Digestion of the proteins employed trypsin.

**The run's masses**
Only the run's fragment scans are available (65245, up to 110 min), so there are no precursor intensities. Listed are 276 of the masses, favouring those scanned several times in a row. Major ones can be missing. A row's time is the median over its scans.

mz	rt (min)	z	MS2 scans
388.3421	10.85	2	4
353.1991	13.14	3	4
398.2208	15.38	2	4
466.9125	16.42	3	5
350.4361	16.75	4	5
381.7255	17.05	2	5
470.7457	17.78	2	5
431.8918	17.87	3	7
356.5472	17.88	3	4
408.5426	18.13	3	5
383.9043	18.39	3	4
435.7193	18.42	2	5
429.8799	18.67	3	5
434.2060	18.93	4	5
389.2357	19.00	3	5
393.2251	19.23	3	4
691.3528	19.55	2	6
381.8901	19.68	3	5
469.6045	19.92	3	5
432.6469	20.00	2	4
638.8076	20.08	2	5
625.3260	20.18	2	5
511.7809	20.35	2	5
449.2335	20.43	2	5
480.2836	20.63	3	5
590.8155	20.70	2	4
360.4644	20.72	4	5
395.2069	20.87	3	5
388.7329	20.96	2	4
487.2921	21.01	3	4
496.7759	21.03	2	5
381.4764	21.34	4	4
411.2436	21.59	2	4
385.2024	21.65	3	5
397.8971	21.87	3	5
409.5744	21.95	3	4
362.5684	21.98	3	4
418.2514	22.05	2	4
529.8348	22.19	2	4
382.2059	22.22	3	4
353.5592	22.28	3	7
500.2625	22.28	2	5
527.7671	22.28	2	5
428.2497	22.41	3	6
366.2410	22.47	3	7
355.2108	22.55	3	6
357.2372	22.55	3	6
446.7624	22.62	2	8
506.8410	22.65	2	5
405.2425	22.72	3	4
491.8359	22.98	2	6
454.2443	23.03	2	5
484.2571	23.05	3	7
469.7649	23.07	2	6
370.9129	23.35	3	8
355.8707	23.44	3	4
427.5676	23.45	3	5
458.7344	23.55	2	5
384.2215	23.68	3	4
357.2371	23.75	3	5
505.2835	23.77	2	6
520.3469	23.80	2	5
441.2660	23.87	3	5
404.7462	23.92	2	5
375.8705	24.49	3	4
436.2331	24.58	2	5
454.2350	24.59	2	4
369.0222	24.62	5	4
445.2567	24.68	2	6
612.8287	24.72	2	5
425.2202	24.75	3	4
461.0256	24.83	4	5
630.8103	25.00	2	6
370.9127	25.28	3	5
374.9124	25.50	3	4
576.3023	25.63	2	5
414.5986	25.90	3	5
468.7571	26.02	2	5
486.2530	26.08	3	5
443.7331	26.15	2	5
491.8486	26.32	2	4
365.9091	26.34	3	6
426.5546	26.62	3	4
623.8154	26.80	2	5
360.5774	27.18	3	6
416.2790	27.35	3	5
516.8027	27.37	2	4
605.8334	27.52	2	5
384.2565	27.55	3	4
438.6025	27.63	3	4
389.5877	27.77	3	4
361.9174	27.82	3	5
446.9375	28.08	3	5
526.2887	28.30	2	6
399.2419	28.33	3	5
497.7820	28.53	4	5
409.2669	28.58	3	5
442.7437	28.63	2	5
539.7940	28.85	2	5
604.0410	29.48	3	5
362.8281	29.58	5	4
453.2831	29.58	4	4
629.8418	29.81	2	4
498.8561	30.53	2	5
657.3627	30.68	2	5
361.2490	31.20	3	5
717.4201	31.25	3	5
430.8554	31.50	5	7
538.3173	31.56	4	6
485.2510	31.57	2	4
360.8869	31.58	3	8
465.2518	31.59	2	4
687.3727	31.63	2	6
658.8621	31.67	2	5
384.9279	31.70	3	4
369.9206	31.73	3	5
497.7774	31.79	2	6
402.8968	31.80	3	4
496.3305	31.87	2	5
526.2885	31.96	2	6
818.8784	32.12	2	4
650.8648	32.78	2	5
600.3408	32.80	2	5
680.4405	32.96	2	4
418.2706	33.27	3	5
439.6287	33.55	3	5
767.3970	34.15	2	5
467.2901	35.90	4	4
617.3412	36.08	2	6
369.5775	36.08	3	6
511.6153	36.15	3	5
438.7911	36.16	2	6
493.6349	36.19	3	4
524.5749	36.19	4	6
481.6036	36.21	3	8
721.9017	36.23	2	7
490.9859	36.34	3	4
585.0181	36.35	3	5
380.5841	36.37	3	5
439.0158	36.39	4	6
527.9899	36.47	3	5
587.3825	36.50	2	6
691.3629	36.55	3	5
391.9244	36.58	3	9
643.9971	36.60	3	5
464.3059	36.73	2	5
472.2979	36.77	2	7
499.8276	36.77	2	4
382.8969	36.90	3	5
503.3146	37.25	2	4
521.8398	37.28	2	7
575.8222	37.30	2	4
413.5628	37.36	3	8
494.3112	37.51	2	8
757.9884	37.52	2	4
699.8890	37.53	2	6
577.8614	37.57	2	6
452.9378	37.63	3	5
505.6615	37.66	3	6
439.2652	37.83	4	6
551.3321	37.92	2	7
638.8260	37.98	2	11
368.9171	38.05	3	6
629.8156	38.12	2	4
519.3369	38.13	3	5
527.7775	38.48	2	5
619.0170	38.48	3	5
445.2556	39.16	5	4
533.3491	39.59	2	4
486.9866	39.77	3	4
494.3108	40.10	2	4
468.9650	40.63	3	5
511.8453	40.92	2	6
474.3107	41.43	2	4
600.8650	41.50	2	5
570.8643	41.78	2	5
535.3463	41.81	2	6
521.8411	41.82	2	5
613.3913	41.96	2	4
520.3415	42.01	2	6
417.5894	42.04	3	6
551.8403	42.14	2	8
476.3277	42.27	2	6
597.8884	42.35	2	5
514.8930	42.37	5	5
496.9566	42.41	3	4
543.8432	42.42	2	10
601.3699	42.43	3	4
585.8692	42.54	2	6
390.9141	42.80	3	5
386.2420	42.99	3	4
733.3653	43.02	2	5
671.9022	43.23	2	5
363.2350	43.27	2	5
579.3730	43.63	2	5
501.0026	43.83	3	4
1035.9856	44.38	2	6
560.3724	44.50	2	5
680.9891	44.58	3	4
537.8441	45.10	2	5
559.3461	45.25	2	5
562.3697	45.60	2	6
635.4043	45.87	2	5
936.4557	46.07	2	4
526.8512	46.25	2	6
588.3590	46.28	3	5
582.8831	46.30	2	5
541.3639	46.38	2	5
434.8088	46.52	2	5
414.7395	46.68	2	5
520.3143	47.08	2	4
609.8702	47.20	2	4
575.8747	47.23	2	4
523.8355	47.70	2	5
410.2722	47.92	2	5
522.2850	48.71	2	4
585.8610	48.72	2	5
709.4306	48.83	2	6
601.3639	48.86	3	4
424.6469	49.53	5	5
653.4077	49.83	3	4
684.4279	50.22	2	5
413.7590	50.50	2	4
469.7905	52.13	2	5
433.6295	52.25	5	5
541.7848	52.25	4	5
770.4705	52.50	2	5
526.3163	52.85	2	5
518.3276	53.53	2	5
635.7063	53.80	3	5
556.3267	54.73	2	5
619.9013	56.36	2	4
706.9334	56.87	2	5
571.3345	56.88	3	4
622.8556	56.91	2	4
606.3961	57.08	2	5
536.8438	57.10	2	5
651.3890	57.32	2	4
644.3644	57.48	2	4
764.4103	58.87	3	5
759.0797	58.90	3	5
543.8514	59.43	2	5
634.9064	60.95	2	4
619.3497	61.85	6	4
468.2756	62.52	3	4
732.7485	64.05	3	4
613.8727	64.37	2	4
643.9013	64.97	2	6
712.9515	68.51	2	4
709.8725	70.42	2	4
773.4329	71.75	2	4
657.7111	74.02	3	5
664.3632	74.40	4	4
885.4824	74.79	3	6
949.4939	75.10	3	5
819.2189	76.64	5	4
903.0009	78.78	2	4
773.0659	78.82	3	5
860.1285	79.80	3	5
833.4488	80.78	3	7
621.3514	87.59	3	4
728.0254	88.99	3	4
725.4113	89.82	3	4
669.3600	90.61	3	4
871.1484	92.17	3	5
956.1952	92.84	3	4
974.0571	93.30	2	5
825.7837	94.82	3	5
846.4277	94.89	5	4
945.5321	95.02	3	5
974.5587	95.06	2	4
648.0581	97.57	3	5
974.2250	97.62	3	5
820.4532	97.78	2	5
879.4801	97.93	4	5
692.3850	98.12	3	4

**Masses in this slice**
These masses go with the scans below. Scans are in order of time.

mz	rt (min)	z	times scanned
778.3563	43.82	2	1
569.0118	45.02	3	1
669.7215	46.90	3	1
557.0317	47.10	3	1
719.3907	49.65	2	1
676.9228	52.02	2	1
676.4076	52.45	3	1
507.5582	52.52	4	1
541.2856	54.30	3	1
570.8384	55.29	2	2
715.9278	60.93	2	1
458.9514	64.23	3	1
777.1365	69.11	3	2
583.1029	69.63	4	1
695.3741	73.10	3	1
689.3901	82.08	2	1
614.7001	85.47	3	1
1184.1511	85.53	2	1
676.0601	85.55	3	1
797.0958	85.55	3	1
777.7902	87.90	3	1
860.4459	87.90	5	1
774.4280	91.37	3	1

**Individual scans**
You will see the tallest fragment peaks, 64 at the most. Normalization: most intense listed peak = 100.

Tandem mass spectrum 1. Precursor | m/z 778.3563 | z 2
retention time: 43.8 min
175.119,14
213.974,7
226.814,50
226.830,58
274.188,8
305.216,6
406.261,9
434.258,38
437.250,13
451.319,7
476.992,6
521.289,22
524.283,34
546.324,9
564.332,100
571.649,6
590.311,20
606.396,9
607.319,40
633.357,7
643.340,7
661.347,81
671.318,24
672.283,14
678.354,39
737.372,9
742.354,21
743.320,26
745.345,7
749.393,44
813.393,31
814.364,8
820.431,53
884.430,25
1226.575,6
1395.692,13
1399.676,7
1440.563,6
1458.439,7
Leading candidate: (+304.21)-ESC(+47.98)AAAM(+15.99)SYVR
Confidence: 90%
Fragment annotation: [(175.12, "y1"), (274.19, "y2"), (305.22, "cleaved tag"), (406.26, "a1"), (434.26, "b1"), (437.25, "y3"), (521.29, "b2"), (524.28, "y4"), (607.32, "y5-CH4SO"), (671.32, "y5"), (672.28, "b3"), (678.35, "y6-CH4SO"), (742.35, "y6"), (743.32, "b4"), (749.39, "y7-CH4SO"), (813.39, "y7"), (814.36, "b5"), (820.43, "y8-CH4SO"), (884.43, "y8")]

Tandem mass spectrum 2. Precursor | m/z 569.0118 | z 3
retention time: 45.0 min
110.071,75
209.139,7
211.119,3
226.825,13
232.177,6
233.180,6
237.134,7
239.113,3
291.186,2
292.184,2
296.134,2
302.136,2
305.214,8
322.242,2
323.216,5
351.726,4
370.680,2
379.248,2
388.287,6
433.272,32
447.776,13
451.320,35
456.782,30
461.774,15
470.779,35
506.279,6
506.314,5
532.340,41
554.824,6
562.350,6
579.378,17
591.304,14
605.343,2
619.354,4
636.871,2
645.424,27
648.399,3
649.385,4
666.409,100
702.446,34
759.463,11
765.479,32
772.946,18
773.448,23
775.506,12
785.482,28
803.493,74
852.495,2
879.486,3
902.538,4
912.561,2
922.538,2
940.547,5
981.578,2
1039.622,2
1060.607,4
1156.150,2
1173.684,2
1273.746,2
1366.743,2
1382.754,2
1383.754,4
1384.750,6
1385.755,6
Leading candidate: (+304.21)-QVLGTHVSQK(+304.21)
Confidence: 99%
Fragment annotation: [(110.07, "Imm-H"), (209.14, "internal-HV-CO"), (211.12, "internal-TH-CO"), (237.13, "internal-HV"), (239.11, "internal-TH"), (296.13, "internal-GTH"), (305.21, "cleaved tag"), (433.27, "b1"), (451.32, "y1"), (461.77, "b6-H2O 2+"), (470.78, "b6 2+"), (532.34, "b2"), (554.82, "b8-H2O 2+"), (562.35, "y2-NH3"), (579.38, "y2"), (645.42, "b3"), (648.40, "y3-H2O"), (649.39, "y3-NH3"), (666.41, "y3"), (702.45, "b4"), (765.48, "y4"), (785.48, "b5-H2O"), (803.49, "b5"), (902.54, "y5"), (912.56, "a6"), (922.54, "b6-H2O"), (940.55, "b6"), (1039.62, "b7"), (1060.61, "y7"), (1173.68, "y8")]

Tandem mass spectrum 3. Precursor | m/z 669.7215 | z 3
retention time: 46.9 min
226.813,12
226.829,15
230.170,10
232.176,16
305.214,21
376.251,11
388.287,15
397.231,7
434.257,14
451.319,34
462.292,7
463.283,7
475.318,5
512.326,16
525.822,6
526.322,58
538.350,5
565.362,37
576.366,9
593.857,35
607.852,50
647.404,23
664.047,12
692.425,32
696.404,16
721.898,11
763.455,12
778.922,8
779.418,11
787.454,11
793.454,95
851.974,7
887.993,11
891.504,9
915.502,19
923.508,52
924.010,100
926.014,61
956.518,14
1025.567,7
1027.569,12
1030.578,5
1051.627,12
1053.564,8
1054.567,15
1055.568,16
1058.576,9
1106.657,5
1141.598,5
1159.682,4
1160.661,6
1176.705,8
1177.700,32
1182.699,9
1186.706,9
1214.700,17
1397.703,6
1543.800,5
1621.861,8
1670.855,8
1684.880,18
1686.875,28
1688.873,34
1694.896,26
Leading candidate: (+304.21)-EK(+304.21)GQYPMNK(+304.21)
Confidence: 99%
Fragment annotation: [(305.21, "cleaved tag"), (397.23, "y4 2+"), (434.26, "b1"), (451.32, "y1"), (462.29, "b3 2+"), (526.32, "b4 2+"), (565.36, "y2"), (607.85, "b5 2+"), (664.05, "parent-NH3 3+"), (696.40, "y3"), (721.90, "b7 2+"), (778.92, "b8 2+"), (779.42, "b8 2+ isotope"), (787.45, "y8 2+"), (793.45, "y4"), (956.52, "y5"), (1051.63, "b4"), (1141.60, "y7"), (1186.71, "a5"), (1214.70, "b5")]

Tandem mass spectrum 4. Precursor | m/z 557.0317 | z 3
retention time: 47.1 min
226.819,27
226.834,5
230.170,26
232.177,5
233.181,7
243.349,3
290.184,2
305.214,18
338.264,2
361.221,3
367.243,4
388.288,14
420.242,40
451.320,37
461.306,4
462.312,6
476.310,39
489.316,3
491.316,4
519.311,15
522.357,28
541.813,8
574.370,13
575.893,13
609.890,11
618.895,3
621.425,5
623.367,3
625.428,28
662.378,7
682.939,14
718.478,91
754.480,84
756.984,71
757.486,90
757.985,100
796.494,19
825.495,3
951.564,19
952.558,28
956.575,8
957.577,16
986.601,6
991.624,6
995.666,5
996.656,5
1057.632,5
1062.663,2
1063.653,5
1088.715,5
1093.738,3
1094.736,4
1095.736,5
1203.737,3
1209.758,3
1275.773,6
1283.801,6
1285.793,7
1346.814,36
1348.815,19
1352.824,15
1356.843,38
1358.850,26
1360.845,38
Leading candidate: (+304.21)-DVK(+304.21)PVAK(+304.21)
Confidence: 99%
Fragment annotation: [(305.21, "cleaved tag"), (420.24, "b1"), (451.32, "y1"), (476.31, "b3 2+"), (491.32, "a2"), (519.31, "b2"), (522.36, "y2"), (574.37, "b5 2+"), (575.89, "y5 2+"), (609.89, "b6 2+"), (621.43, "y3"), (625.43, "y6 2+"), (718.48, "y4")]

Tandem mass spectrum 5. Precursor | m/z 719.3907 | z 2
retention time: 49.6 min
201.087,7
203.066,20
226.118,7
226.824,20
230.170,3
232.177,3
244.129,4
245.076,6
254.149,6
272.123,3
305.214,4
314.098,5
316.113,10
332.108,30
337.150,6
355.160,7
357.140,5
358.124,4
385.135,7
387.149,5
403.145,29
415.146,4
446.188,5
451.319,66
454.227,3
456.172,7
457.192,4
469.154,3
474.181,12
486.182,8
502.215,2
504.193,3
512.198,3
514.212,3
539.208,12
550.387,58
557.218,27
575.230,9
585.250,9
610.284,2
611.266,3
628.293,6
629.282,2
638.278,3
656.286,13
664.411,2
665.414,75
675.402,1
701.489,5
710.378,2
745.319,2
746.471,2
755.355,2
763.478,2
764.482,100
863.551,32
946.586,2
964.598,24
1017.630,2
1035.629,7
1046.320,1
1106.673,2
Leading candidate: SDEAATVVDVK(+304.21)
Confidence: 99%
Fragment annotation: [(201.09, "internal-EA"), (203.07, "b2"), (226.12, "internal-AAT-H2O"), (244.13, "internal-AAT"), (245.08, "internal-DE"), (272.12, "internal-EAA"), (305.21, "cleaved tag"), (314.10, "b3-H2O"), (316.11, "internal-DEA"), (332.11, "b3"), (385.14, "b4-H2O"), (387.15, "internal-DEAA"), (403.15, "b4"), (446.19, "a5"), (451.32, "y1"), (456.17, "b5-H2O"), (474.18, "b5"), (550.39, "y2"), (557.22, "b6-H2O"), (575.23, "b6"), (656.29, "b7-H2O"), (665.41, "y3"), (710.38, "parent-H2O 2+"), (746.47, "y4-H2O"), (755.36, "b8-H2O"), (764.48, "y4"), (863.55, "y5"), (946.59, "y6-H2O"), (964.60, "y6"), (1017.63, "y7-H2O"), (1035.63, "y7"), (1106.67, "y8")]

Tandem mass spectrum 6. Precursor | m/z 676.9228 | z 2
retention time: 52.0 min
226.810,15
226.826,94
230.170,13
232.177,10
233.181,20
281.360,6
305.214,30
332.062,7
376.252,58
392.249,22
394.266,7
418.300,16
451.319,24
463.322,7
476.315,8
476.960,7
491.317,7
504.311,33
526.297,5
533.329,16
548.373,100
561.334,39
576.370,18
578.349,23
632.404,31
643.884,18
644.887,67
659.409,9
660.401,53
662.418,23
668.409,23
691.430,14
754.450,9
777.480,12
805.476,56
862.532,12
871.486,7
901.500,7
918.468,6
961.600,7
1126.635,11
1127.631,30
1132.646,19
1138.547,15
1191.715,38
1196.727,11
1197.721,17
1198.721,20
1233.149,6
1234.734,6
Leading candidate: (+304.21)-SVSLNPK(+304.21)
Confidence: 99%
Fragment annotation: [(305.21, "cleaved tag"), (392.25, "b1"), (451.32, "y1"), (463.32, "a2"), (491.32, "b2"), (548.37, "y2"), (578.35, "b3"), (662.42, "y3"), (668.41, "parent-NH3 2+"), (691.43, "b4"), (777.48, "a5"), (805.48, "b5"), (862.53, "y5"), (961.60, "y6")]

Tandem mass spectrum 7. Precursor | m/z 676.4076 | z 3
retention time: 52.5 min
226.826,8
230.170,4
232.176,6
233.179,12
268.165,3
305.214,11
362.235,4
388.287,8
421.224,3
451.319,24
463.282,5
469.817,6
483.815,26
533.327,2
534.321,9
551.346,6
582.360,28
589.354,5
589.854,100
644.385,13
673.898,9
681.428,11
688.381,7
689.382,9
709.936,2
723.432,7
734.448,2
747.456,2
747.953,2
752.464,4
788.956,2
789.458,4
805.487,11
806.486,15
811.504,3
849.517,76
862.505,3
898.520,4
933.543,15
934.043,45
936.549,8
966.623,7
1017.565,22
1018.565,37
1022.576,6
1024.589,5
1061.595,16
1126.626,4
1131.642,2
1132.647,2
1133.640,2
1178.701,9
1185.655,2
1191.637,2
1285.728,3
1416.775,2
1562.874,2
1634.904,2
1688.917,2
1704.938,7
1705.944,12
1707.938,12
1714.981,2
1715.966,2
Leading candidate: (+304.21)-GTAK(+304.21)PDPAVMK(+304.21)
Confidence: 99%
Fragment annotation: [(268.17, "internal-PAV"), (305.21, "cleaved tag"), (362.24, "b1"), (451.32, "y1"), (463.28, "b2"), (483.82, "b4 2+"), (534.32, "b3"), (582.36, "y2"), (589.85, "b6 2+"), (673.90, "b8 2+"), (681.43, "y3"), (723.43, "b9 2+"), (747.46, "y8 2+"), (747.95, "y8 2+ isotope"), (752.46, "y4"), (788.96, "b10 2+"), (849.52, "y5"), (966.62, "b4"), (1061.60, "y7"), (1178.70, "b6")]

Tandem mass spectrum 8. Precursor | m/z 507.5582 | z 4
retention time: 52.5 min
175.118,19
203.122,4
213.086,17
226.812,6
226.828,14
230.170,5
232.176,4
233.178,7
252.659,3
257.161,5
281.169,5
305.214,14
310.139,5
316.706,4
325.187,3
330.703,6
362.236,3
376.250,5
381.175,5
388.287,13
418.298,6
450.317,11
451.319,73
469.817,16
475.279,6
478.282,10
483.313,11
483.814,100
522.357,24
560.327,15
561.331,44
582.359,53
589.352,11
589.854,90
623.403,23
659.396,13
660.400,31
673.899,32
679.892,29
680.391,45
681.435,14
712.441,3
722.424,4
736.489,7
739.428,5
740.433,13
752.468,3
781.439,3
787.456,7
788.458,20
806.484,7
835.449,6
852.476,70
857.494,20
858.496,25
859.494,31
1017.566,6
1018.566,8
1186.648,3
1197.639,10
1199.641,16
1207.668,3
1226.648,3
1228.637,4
The same neutral mass as scan 7, in a different charge state and at about the same time. The peaks in common include that scan's b1, b4 2+, b6 2+, b8 2+, y1, y2, y3 and y4.
Leading candidate: (+304.21)-GTAK(+304.21)PDPAVMK(+304.21)
Confidence: 99%
Fragment annotation: [(305.21, "cleaved tag"), (310.14, "internal-PDP"), (362.24, "b1"), (381.18, "internal-PDPA"), (451.32, "y1"), (483.81, "b4 2+"), (582.36, "y2"), (589.85, "b6 2+"), (673.90, "b8 2+"), (681.44, "y3"), (752.47, "y4")]

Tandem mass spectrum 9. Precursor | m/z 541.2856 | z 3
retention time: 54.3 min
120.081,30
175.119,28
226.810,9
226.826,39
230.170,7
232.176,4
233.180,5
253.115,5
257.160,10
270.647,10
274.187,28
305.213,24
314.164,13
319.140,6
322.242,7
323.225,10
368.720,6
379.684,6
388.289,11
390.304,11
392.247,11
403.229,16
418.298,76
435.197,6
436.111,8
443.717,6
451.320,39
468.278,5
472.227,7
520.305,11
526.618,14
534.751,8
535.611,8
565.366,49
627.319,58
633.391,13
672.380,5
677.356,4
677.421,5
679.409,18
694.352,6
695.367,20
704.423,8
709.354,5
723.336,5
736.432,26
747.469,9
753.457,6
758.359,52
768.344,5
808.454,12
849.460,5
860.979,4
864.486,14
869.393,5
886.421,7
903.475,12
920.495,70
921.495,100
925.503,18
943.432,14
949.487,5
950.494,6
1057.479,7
Leading candidate: (+304.21)-LFNGQMSHEVR
Confidence: 99%
Fragment annotation: [(120.08, "Imm-F"), (175.12, "y1"), (257.16, "y2-NH3"), (270.65, "y4 2+"), (274.19, "y2"), (305.21, "cleaved tag"), (314.16, "y5 2+"), (319.14, "internal-FNG"), (379.68, "y6 2+"), (390.30, "a1"), (403.23, "y3"), (418.30, "b1"), (435.20, "y7-NH3 2+"), (443.72, "y7 2+"), (472.23, "y8 2+"), (535.61, "parent-NH3 3+"), (565.37, "b2"), (627.32, "y5"), (679.41, "b3"), (736.43, "b4"), (758.36, "y6"), (864.49, "b5"), (869.39, "y7-NH3"), (886.42, "y7"), (943.43, "y8"), (1057.48, "y9")]

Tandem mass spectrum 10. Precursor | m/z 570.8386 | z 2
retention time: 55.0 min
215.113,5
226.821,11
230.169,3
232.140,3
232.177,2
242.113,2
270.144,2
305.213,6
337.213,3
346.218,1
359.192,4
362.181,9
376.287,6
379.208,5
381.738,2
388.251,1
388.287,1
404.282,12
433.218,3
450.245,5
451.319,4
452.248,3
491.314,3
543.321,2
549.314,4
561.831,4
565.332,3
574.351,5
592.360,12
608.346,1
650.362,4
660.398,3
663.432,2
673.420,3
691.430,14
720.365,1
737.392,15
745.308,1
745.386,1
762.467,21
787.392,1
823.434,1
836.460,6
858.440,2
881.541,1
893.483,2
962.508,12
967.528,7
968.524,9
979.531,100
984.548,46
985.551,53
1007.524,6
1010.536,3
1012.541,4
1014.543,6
Leading candidate: (+304.21)-VSTVAFGR
Confidence: 99%
Fragment annotation: [(215.11, "y2-NH3"), (232.14, "y2"), (305.21, "cleaved tag"), (359.19, "internal-STVA"), (362.18, "y3-NH3"), (376.29, "a1"), (379.21, "y3"), (404.28, "b1"), (433.22, "y4-NH3"), (450.25, "y4"), (491.31, "b2"), (549.31, "y5"), (561.83, "parent-H2O 2+"), (574.35, "b3-H2O"), (592.36, "b3"), (650.36, "y6"), (663.43, "a4"), (673.42, "b4-H2O"), (691.43, "b4"), (720.37, "y7-NH3"), (737.39, "y7"), (762.47, "b5")]

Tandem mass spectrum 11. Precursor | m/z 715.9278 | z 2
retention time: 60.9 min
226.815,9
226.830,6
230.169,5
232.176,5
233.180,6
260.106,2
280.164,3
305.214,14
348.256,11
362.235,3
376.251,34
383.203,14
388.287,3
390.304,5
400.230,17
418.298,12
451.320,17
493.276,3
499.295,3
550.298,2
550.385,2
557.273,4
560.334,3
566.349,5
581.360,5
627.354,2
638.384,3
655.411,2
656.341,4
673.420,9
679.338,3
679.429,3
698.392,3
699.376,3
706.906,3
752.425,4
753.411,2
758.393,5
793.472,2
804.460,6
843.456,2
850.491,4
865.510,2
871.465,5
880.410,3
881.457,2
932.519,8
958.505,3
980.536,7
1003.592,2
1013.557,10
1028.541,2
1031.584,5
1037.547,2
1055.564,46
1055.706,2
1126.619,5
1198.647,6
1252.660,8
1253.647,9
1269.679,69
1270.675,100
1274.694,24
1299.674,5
Leading candidate: (+304.21)-LYGNLDK(+304.21)
Confidence: 90%
Fragment annotation: [(305.21, "cleaved tag"), (390.30, "a1"), (418.30, "b1"), (451.32, "y1"), (566.35, "y2"), (581.36, "b2"), (638.38, "b3"), (679.43, "y3"), (752.43, "b4"), (793.47, "y4"), (850.49, "y5"), (865.51, "b5"), (980.54, "b6"), (1013.56, "y6")]
Probably mixed in: (+304.21)-APSIMQVPGAR, 2+, precursor 715.91. Ions: y4 400.23, y5 499.30, b3 560.33, y6 627.35, b4 673.42, y7 758.39, b5 804.46, b6 932.52, b7 1031.58, y10 1055.56

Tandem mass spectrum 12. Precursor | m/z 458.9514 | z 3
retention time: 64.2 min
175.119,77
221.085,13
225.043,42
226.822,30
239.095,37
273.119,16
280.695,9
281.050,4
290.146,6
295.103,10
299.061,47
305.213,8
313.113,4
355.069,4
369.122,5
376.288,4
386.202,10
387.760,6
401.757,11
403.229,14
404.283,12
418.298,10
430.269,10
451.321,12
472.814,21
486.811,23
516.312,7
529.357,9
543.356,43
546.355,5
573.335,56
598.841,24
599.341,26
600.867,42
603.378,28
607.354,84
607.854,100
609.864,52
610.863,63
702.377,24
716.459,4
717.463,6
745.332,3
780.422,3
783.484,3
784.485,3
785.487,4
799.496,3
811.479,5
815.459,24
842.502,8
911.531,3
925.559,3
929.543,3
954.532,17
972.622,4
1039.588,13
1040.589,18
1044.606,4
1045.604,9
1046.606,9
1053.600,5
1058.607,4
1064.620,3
Leading candidate: (+304.21)-VRLEGILDR
Confidence: 99%
Fragment annotation: [(175.12, "y1"), (273.12, "y2-NH3"), (280.70, "b2 2+"), (290.15, "y2"), (305.21, "cleaved tag"), (376.29, "a1"), (386.20, "y3-NH3"), (401.76, "b4 2+"), (403.23, "y3"), (404.28, "b1"), (430.27, "b5 2+"), (486.81, "b6 2+"), (516.31, "y4"), (543.36, "b7 2+"), (573.34, "y5"), (600.87, "b8 2+"), (702.38, "y6"), (785.49, "b4-NH3"), (815.46, "y7"), (842.50, "b5-NH3"), (954.53, "y8-NH3"), (972.62, "b6")]

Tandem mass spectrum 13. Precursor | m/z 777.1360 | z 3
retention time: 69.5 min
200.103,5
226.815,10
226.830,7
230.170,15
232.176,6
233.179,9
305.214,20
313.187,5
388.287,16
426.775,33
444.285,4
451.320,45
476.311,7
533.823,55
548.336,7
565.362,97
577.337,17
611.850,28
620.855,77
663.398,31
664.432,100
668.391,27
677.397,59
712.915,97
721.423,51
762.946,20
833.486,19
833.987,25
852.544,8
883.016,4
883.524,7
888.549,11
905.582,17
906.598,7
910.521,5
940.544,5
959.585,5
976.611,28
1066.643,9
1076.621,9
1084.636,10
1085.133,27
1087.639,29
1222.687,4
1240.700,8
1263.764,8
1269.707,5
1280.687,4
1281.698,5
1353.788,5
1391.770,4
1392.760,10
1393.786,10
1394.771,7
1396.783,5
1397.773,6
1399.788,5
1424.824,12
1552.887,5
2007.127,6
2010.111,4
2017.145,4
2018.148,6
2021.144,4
Leading candidate: (+304.21)-K(+304.21)DVDSSIAQIVNK(+304.21)
Confidence: 99%
Fragment annotation: [(200.10, "internal-AQ"), (305.21, "cleaved tag"), (313.19, "internal-IAQ"), (426.78, "b2 2+"), (451.32, "y1"), (476.31, "b3 2+"), (533.82, "b4 2+"), (548.34, "y2-NH3"), (565.36, "y2"), (577.34, "b5 2+"), (611.85, "b6-H2O 2+"), (620.86, "b6 2+"), (664.43, "y3"), (668.39, "b7-H2O 2+"), (677.40, "b7 2+"), (712.92, "b8 2+"), (833.49, "b10 2+"), (833.99, "b10 2+ isotope"), (852.54, "b2"), (883.02, "b11 2+"), (883.52, "b11 2+ isotope"), (888.55, "y5-NH3"), (905.58, "y5"), (959.59, "y6-NH3"), (976.61, "y6"), (1066.64, "b4"), (1222.69, "b6-H2O"), (1240.70, "b6"), (1263.76, "y9"), (1353.79, "b7"), (1424.82, "b8"), (1552.89, "b9")]

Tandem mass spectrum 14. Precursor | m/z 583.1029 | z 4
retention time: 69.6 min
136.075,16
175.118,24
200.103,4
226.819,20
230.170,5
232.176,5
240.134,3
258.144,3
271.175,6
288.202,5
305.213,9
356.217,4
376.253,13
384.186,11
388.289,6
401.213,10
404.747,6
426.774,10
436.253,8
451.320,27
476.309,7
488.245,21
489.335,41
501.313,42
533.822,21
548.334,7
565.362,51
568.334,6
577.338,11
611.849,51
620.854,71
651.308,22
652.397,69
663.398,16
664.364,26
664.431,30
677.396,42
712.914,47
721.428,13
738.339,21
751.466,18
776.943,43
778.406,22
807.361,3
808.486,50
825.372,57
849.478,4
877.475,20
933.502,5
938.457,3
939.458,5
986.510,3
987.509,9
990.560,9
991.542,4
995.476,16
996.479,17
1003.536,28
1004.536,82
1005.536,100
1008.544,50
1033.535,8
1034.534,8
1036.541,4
The same neutral mass as scan 13, in a different charge state and at about the same time. Shared peaks include that scan's b4 2+, b5 2+, b6 2+, b7 2+, b8 2+, y1, y2 and y3.
Leading candidate: (+304.21)-K(+304.21)DVDSSIAQIVNK(+304.21)
Confidence: 99%
Fragment annotation: [(305.21, "cleaved tag"), (426.77, "b2 2+"), (451.32, "y1"), (476.31, "b3 2+"), (533.82, "b4 2+"), (548.33, "y2-NH3"), (565.36, "y2"), (568.33, "b5-H2O 2+"), (577.34, "b5 2+"), (611.85, "b6-H2O 2+"), (620.85, "b6 2+"), (664.43, "y3"), (677.40, "b7 2+"), (712.91, "b8 2+"), (776.94, "b9 2+")]
Probably mixed in: (+304.21)-ALYVGISSYSPER, 3+, precursor 582.65. Ions: y1 175.12, y3 401.21, y4 488.25, b2 489.34, y5 651.31, b3 652.40, y6 738.34, b4 751.47, b5 808.49, y7 825.37, y8 938.46, y9 995.48

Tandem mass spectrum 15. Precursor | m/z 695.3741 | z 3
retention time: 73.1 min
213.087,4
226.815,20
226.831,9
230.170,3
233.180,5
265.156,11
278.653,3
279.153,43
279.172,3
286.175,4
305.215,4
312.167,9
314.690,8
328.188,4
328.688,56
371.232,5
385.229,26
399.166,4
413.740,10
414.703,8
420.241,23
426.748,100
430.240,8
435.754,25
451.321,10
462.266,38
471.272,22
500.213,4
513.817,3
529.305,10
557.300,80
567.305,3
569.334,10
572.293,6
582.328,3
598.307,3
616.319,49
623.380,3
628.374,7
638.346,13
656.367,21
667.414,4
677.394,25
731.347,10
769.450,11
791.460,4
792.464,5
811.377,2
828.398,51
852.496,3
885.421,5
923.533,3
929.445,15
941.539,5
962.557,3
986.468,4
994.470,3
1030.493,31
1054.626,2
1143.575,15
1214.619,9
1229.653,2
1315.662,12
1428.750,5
Leading candidate: (+304.21)-DHVLTALTTPDWTPGR
Confidence: 99%
Fragment annotation: [(213.09, "internal-PD"), (279.15, "b2 2+"), (286.18, "internal-LTA"), (305.22, "cleaved tag"), (312.17, "y3-NH3"), (328.69, "b3 2+"), (385.23, "b4 2+"), (399.17, "internal-PDW"), (414.70, "y7 2+"), (420.24, "b1"), (426.75, "b5-H2O 2+"), (430.24, "y4"), (435.75, "b5 2+"), (462.27, "b6-H2O 2+"), (471.27, "b6 2+"), (500.21, "internal-TPDW"), (529.31, "a2"), (557.30, "b2"), (569.33, "b8-H2O 2+"), (572.29, "y10 2+"), (598.31, "y5-H2O"), (616.32, "y5"), (628.37, "a3"), (656.37, "b3"), (677.39, "b10 2+"), (731.35, "y6"), (769.45, "b4"), (811.38, "y7-NH3"), (828.40, "y7"), (852.50, "b5-H2O"), (923.53, "b6-H2O"), (929.45, "y8"), (941.54, "b6"), (1030.49, "y9"), (1054.63, "b7"), (1143.58, "y10"), (1214.62, "y11"), (1315.66, "y12"), (1428.75, "y13")]

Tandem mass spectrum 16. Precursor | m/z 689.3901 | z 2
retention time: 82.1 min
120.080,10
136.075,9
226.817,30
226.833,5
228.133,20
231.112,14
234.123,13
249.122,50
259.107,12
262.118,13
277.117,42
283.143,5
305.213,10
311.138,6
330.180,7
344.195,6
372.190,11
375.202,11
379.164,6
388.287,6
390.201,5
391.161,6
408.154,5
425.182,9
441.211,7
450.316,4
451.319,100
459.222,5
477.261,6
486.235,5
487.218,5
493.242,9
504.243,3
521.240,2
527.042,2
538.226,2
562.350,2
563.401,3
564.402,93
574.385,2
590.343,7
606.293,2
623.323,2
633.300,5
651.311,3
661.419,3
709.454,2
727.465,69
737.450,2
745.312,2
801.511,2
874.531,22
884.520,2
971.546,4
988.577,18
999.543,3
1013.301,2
Leading candidate: EFINFYLK(+304.21)
Confidence: 99%
Fragment annotation: [(120.08, "Imm-F"), (136.08, "Imm-Y"), (228.13, "internal-IN"), (234.12, "internal-NF-CO"), (249.12, "a2"), (259.11, "b2-H2O"), (262.12, "internal-NF"), (277.12, "b2"), (283.14, "internal-FY-CO"), (305.21, "cleaved tag"), (311.14, "internal-FY"), (372.19, "b3-H2O"), (375.20, "internal-FIN"), (390.20, "b3"), (425.18, "internal-NFY"), (451.32, "y1"), (486.24, "b4-H2O"), (487.22, "b4-NH3"), (504.24, "b4"), (564.40, "y2"), (633.30, "b5-H2O"), (651.31, "b5"), (709.45, "y3-H2O"), (727.47, "y3"), (874.53, "y4"), (971.55, "y5-NH3"), (988.58, "y5")]

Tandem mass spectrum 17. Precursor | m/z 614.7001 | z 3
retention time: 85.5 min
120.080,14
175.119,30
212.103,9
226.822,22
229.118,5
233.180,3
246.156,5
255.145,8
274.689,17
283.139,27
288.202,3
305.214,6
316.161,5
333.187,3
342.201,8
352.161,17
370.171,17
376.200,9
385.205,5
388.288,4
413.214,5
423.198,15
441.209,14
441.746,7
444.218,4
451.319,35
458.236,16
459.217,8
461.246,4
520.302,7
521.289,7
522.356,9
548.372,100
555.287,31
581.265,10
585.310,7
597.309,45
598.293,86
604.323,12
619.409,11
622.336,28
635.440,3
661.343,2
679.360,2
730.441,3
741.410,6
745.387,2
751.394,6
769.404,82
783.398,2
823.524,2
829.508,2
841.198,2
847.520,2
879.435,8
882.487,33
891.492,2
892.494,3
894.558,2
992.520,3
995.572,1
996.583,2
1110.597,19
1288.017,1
Leading candidate: (+304.21)-SETFILDLAPK(+304.21)
Confidence: 99%
Fragment annotation: [(120.08, "Imm-F"), (229.12, "internal-LD"), (274.69, "y2 2+"), (305.21, "cleaved tag"), (342.20, "internal-ILD"), (451.32, "y1"), (521.29, "b2"), (548.37, "y2"), (604.32, "b3-H2O"), (619.41, "y3"), (622.34, "b3"), (741.41, "a4"), (751.39, "b4-H2O"), (769.40, "b4"), (829.51, "y5-H2O"), (847.52, "y5"), (882.49, "b5"), (995.57, "b6"), (1110.60, "b7")]

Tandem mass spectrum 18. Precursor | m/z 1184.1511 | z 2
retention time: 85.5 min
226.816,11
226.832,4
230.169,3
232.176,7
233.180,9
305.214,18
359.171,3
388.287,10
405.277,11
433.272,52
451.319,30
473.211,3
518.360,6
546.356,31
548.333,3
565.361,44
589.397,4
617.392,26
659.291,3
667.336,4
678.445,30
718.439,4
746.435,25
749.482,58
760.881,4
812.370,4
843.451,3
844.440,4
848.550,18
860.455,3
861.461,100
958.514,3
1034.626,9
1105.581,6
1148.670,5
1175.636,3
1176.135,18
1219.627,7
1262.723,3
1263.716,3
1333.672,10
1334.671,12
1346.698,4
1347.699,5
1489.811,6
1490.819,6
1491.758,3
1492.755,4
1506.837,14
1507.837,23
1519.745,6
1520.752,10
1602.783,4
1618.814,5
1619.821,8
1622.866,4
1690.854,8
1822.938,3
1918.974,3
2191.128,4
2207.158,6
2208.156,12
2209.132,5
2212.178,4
Leading candidate: (+304.21)-QLAEDPFNNWVALNK(+304.21)
Confidence: 99%
Fragment annotation: [(305.21, "cleaved tag"), (359.17, "internal-PFN"), (405.28, "a1"), (433.27, "b1"), (451.32, "y1"), (473.21, "internal-PFNN"), (518.36, "a2"), (546.36, "b2"), (548.33, "y2-NH3"), (565.36, "y2"), (589.40, "a3"), (617.39, "b3"), (659.29, "internal-PFNNW"), (678.45, "y3"), (718.44, "a4"), (746.44, "b4"), (749.48, "y4"), (843.45, "b5-H2O"), (844.44, "b5-NH3"), (848.55, "y5"), (861.46, "b5"), (958.51, "b6"), (1034.63, "y6"), (1105.58, "b7"), (1148.67, "y7"), (1175.64, "parent-NH3 2+"), (1219.63, "b8"), (1262.72, "y8"), (1263.72, "y8 isotope"), (1333.67, "b9"), (1334.67, "b9 isotope"), (1489.81, "y10-NH3"), (1490.82, "y10-NH3 isotope"), (1491.76, "a10"), (1492.76, "a10 isotope"), (1506.84, "y10"), (1507.84, "y10 isotope"), (1519.75, "b10"), (1520.75, "b10 isotope"), (1618.81, "b11"), (1619.82, "b11 isotope")]

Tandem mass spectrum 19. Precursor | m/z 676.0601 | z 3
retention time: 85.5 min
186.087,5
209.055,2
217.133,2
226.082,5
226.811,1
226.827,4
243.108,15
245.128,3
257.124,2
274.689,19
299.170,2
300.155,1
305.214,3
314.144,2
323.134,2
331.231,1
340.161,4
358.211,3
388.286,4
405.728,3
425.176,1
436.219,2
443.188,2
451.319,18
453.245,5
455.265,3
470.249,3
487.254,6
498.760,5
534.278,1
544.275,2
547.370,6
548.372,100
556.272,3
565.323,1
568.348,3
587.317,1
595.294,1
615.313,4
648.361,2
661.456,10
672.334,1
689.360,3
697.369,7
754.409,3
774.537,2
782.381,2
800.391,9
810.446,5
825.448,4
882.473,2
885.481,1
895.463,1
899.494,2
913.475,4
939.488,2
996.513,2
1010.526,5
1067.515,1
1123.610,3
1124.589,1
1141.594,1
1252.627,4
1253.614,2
Leading candidate: NQPLPFLEGAGQIIPK(+304.21)
Confidence: 99%
Fragment annotation: [(186.09, "internal-GQ"), (217.13, "internal-PF-CO"), (226.08, "b2-NH3"), (243.11, "b2"), (245.13, "internal-PF"), (257.12, "internal-AGQ"), (274.69, "y2 2+"), (299.17, "internal-GQI"), (300.16, "internal-LEG"), (305.21, "cleaved tag"), (314.14, "internal-GAGQ"), (323.13, "b3-NH3"), (331.23, "y3 2+"), (340.16, "b3"), (358.21, "internal-LPF"), (436.22, "b4-NH3"), (451.32, "y1"), (453.25, "b4"), (455.27, "internal-PLPF"), (487.25, "internal-PFLE"), (544.28, "internal-PFLEG"), (548.37, "y2"), (568.35, "internal-PLPFL"), (615.31, "internal-PFLEGA"), (661.46, "y3"), (697.37, "b6"), (774.54, "y4"), (810.45, "b7"), (939.49, "b8"), (996.51, "b9"), (1252.63, "b12")]

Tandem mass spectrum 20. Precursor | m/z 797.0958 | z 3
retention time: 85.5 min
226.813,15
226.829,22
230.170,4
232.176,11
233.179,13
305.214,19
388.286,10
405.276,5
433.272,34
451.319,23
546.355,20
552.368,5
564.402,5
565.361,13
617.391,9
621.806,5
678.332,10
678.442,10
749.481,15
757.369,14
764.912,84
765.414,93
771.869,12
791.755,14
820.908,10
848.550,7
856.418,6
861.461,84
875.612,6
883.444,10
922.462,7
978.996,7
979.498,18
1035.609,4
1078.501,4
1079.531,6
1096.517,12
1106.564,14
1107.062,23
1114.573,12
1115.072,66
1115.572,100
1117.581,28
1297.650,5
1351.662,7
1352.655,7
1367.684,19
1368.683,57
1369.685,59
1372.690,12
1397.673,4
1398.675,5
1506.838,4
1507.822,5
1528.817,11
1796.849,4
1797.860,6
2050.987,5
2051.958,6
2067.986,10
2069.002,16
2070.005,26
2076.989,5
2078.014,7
Leading candidate: (+304.21)-QLAEDPFNNWVALNK(+304.21) with a sodium ion in place of a proton (+21.982 Da); the site is not settled
Confidence: 40%
Alternatives: anything else (60%)
Fragment annotation: [(305.21, "cleaved tag"), (405.28, "a1"), (433.27, "b1"), (451.32, "y1"), (546.36, "b2"), (565.36, "y2"), (617.39, "b3"), (678.44, "y3"), (749.48, "y4"), (848.55, "y5"), (883.44, "b5"), (922.46, "y13 2+"), (1506.84, "y10")]

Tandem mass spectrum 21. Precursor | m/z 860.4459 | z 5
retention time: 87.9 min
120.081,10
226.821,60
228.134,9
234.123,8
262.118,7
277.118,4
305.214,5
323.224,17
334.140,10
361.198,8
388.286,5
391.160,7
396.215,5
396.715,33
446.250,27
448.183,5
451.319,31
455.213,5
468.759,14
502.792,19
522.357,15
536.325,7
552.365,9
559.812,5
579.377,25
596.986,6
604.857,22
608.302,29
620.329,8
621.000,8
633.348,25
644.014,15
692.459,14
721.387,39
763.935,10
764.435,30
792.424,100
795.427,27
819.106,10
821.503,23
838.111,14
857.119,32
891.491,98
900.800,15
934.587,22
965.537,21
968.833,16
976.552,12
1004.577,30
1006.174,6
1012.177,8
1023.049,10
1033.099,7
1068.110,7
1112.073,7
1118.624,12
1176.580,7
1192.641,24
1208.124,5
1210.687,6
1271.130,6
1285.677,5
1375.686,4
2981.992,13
Leading candidate: (+304.21)-N(+0.98)GDTAVIDFEGFMGGAPLENGSGK(+304.21)DHHLELGAK(+304.21) at M+1
Confidence: 60%
Alternatives: (+304.21)-NGDTAVIDFEGFMGGAPLEN(+0.98)GSGK(+304.21)DHHLELGAK(+304.21) at M+1 (30%)
Fragment annotation for the leading candidate: [(120.08, "Imm-F"), (305.21, "cleaved tag"), (451.32, "y1"), (522.36, "y2"), (536.33, "y7 2+"), (579.38, "y3"), (604.86, "y8 2+"), (692.46, "y4"), (821.50, "y5"), (934.59, "y6")]

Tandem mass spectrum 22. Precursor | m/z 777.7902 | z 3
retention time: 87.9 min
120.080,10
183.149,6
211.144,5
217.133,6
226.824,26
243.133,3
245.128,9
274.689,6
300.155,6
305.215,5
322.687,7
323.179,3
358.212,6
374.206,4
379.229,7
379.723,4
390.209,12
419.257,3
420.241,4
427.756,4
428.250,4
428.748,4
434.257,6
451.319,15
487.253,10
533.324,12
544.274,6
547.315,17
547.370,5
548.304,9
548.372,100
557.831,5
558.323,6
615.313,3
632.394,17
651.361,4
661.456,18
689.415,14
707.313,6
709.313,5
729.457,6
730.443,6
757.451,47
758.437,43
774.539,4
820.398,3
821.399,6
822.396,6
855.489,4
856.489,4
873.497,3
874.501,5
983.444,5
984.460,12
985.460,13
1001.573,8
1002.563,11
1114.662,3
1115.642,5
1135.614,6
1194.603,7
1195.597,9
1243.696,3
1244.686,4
Against scan 19, the neutral mass is about 305.19 Da heavier. The peaks in common include scan 19's y1, y2, y2 2+, y3 and y4. Moved by the same mass: scan 19's b2 to 548.30, b4 to 758.44, b6 to 1002.56, b7 to 1115.64, b8 to 1244.69.
Leading candidate: (+304.21)-N(+0.98)QPLPFLEGAGQIIPK(+304.21)
Confidence: 55%
Alternatives: (+304.21)-NQ(+0.98)PLPFLEGAGQIIPK(+304.21) (15%); anything else (30%)
Same sequence; the site is what is uncertain.
Fragment annotation for the leading candidate: [(120.08, "Imm-F"), (274.69, "y2 2+"), (300.16, "internal-LEG"), (305.22, "cleaved tag"), (358.21, "internal-LPF"), (420.24, "b1"), (451.32, "y1"), (487.25, "internal-PFLE"), (544.27, "internal-PFLEG"), (548.30, "b2"), (548.37, "y2"), (615.31, "internal-PFLEGA"), (661.46, "y3"), (730.44, "a4"), (758.44, "b4"), (774.54, "y4"), (855.49, "b5"), (1002.56, "b6"), (1115.64, "b7"), (1244.69, "b8")]

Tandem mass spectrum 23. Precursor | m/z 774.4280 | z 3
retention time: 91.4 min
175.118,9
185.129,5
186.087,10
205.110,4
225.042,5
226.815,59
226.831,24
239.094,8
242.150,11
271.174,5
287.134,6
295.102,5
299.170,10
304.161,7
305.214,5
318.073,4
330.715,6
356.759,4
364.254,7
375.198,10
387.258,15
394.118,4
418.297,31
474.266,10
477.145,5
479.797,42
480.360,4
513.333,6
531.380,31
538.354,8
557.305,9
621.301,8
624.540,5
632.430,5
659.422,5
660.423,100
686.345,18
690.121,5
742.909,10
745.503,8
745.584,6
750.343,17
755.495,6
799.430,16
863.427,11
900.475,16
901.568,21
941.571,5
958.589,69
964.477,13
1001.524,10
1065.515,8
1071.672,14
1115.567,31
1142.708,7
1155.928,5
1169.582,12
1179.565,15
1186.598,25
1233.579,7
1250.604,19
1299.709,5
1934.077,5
Leading candidate: (+304.21)-LLELQGIANTTLEM(+15.99)VAER
Confidence: 99%
Fragment annotation: [(175.12, "y1"), (185.13, "internal-IA"), (186.09, "internal-QG"), (242.15, "internal-LQ"), (287.13, "y2-NH3"), (299.17, "internal-LQG"), (304.16, "y2"), (305.21, "cleaved tag"), (375.20, "y3"), (418.30, "b1"), (474.27, "y4"), (531.38, "b2"), (557.31, "y5-CH4SO"), (621.30, "y5"), (632.43, "a3"), (660.42, "b3"), (686.35, "y6-CH4SO"), (750.34, "y6"), (755.50, "b4-H2O"), (799.43, "y7-CH4SO"), (863.43, "y7"), (900.48, "y8-CH4SO"), (901.57, "b5"), (958.59, "b6"), (964.48, "y8"), (1001.52, "y9-CH4SO"), (1065.52, "y9"), (1071.67, "b7"), (1115.57, "y10-CH4SO"), (1142.71, "b8"), (1179.57, "y10"), (1186.60, "y11-CH4SO"), (1233.58, "y11-NH3"), (1250.60, "y11")]

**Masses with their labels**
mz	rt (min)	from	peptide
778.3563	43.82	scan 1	(+304.21)-ESC(+47.98)AAAM(+15.99)SYVR
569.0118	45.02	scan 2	(+304.21)-QVLGTHVSQK(+304.21)
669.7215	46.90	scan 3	(+304.21)-EK(+304.21)GQYPMNK(+304.21)
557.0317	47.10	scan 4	(+304.21)-DVK(+304.21)PVAK(+304.21)
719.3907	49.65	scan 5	SDEAATVVDVK(+304.21)
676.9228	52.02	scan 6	(+304.21)-SVSLNPK(+304.21)
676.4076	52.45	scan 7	(+304.21)-GTAK(+304.21)PDPAVMK(+304.21)
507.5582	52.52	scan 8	(+304.21)-GTAK(+304.21)PDPAVMK(+304.21)
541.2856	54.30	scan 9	(+304.21)-LFNGQMSHEVR
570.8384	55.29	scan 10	(+304.21)-VSTVAFGR
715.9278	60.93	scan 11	(+304.21)-LYGNLDK(+304.21)
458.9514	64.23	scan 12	(+304.21)-VRLEGILDR
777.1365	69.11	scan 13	(+304.21)-K(+304.21)DVDSSIAQIVNK(+304.21)
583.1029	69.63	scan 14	(+304.21)-K(+304.21)DVDSSIAQIVNK(+304.21)
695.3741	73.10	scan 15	(+304.21)-DHVLTALTTPDWTPGR
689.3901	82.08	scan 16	EFINFYLK(+304.21)
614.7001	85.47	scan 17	(+304.21)-SETFILDLAPK(+304.21)
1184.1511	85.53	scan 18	(+304.21)-QLAEDPFNNWVALNK(+304.21)
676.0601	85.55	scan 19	NQPLPFLEGAGQIIPK(+304.21)
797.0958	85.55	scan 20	(+304.21)-QLAEDPFNNWVALNK(+304.21) and a sodium ion in place of a proton (+21.982 Da), position not fixed by the fragments (only a guess)
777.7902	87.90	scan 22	(+304.21)-N(+0.98)QPLPFLEGAGQIIPK(+304.21) (uncertain)
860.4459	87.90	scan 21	(+304.21)-N(+0.98)GDTAVIDFEGFMGGAPLENGSGK(+304.21)DHHLELGAK(+304.21) at M+1 (uncertain)
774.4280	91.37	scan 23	(+304.21)-LLELQGIANTTLEM(+15.99)VAER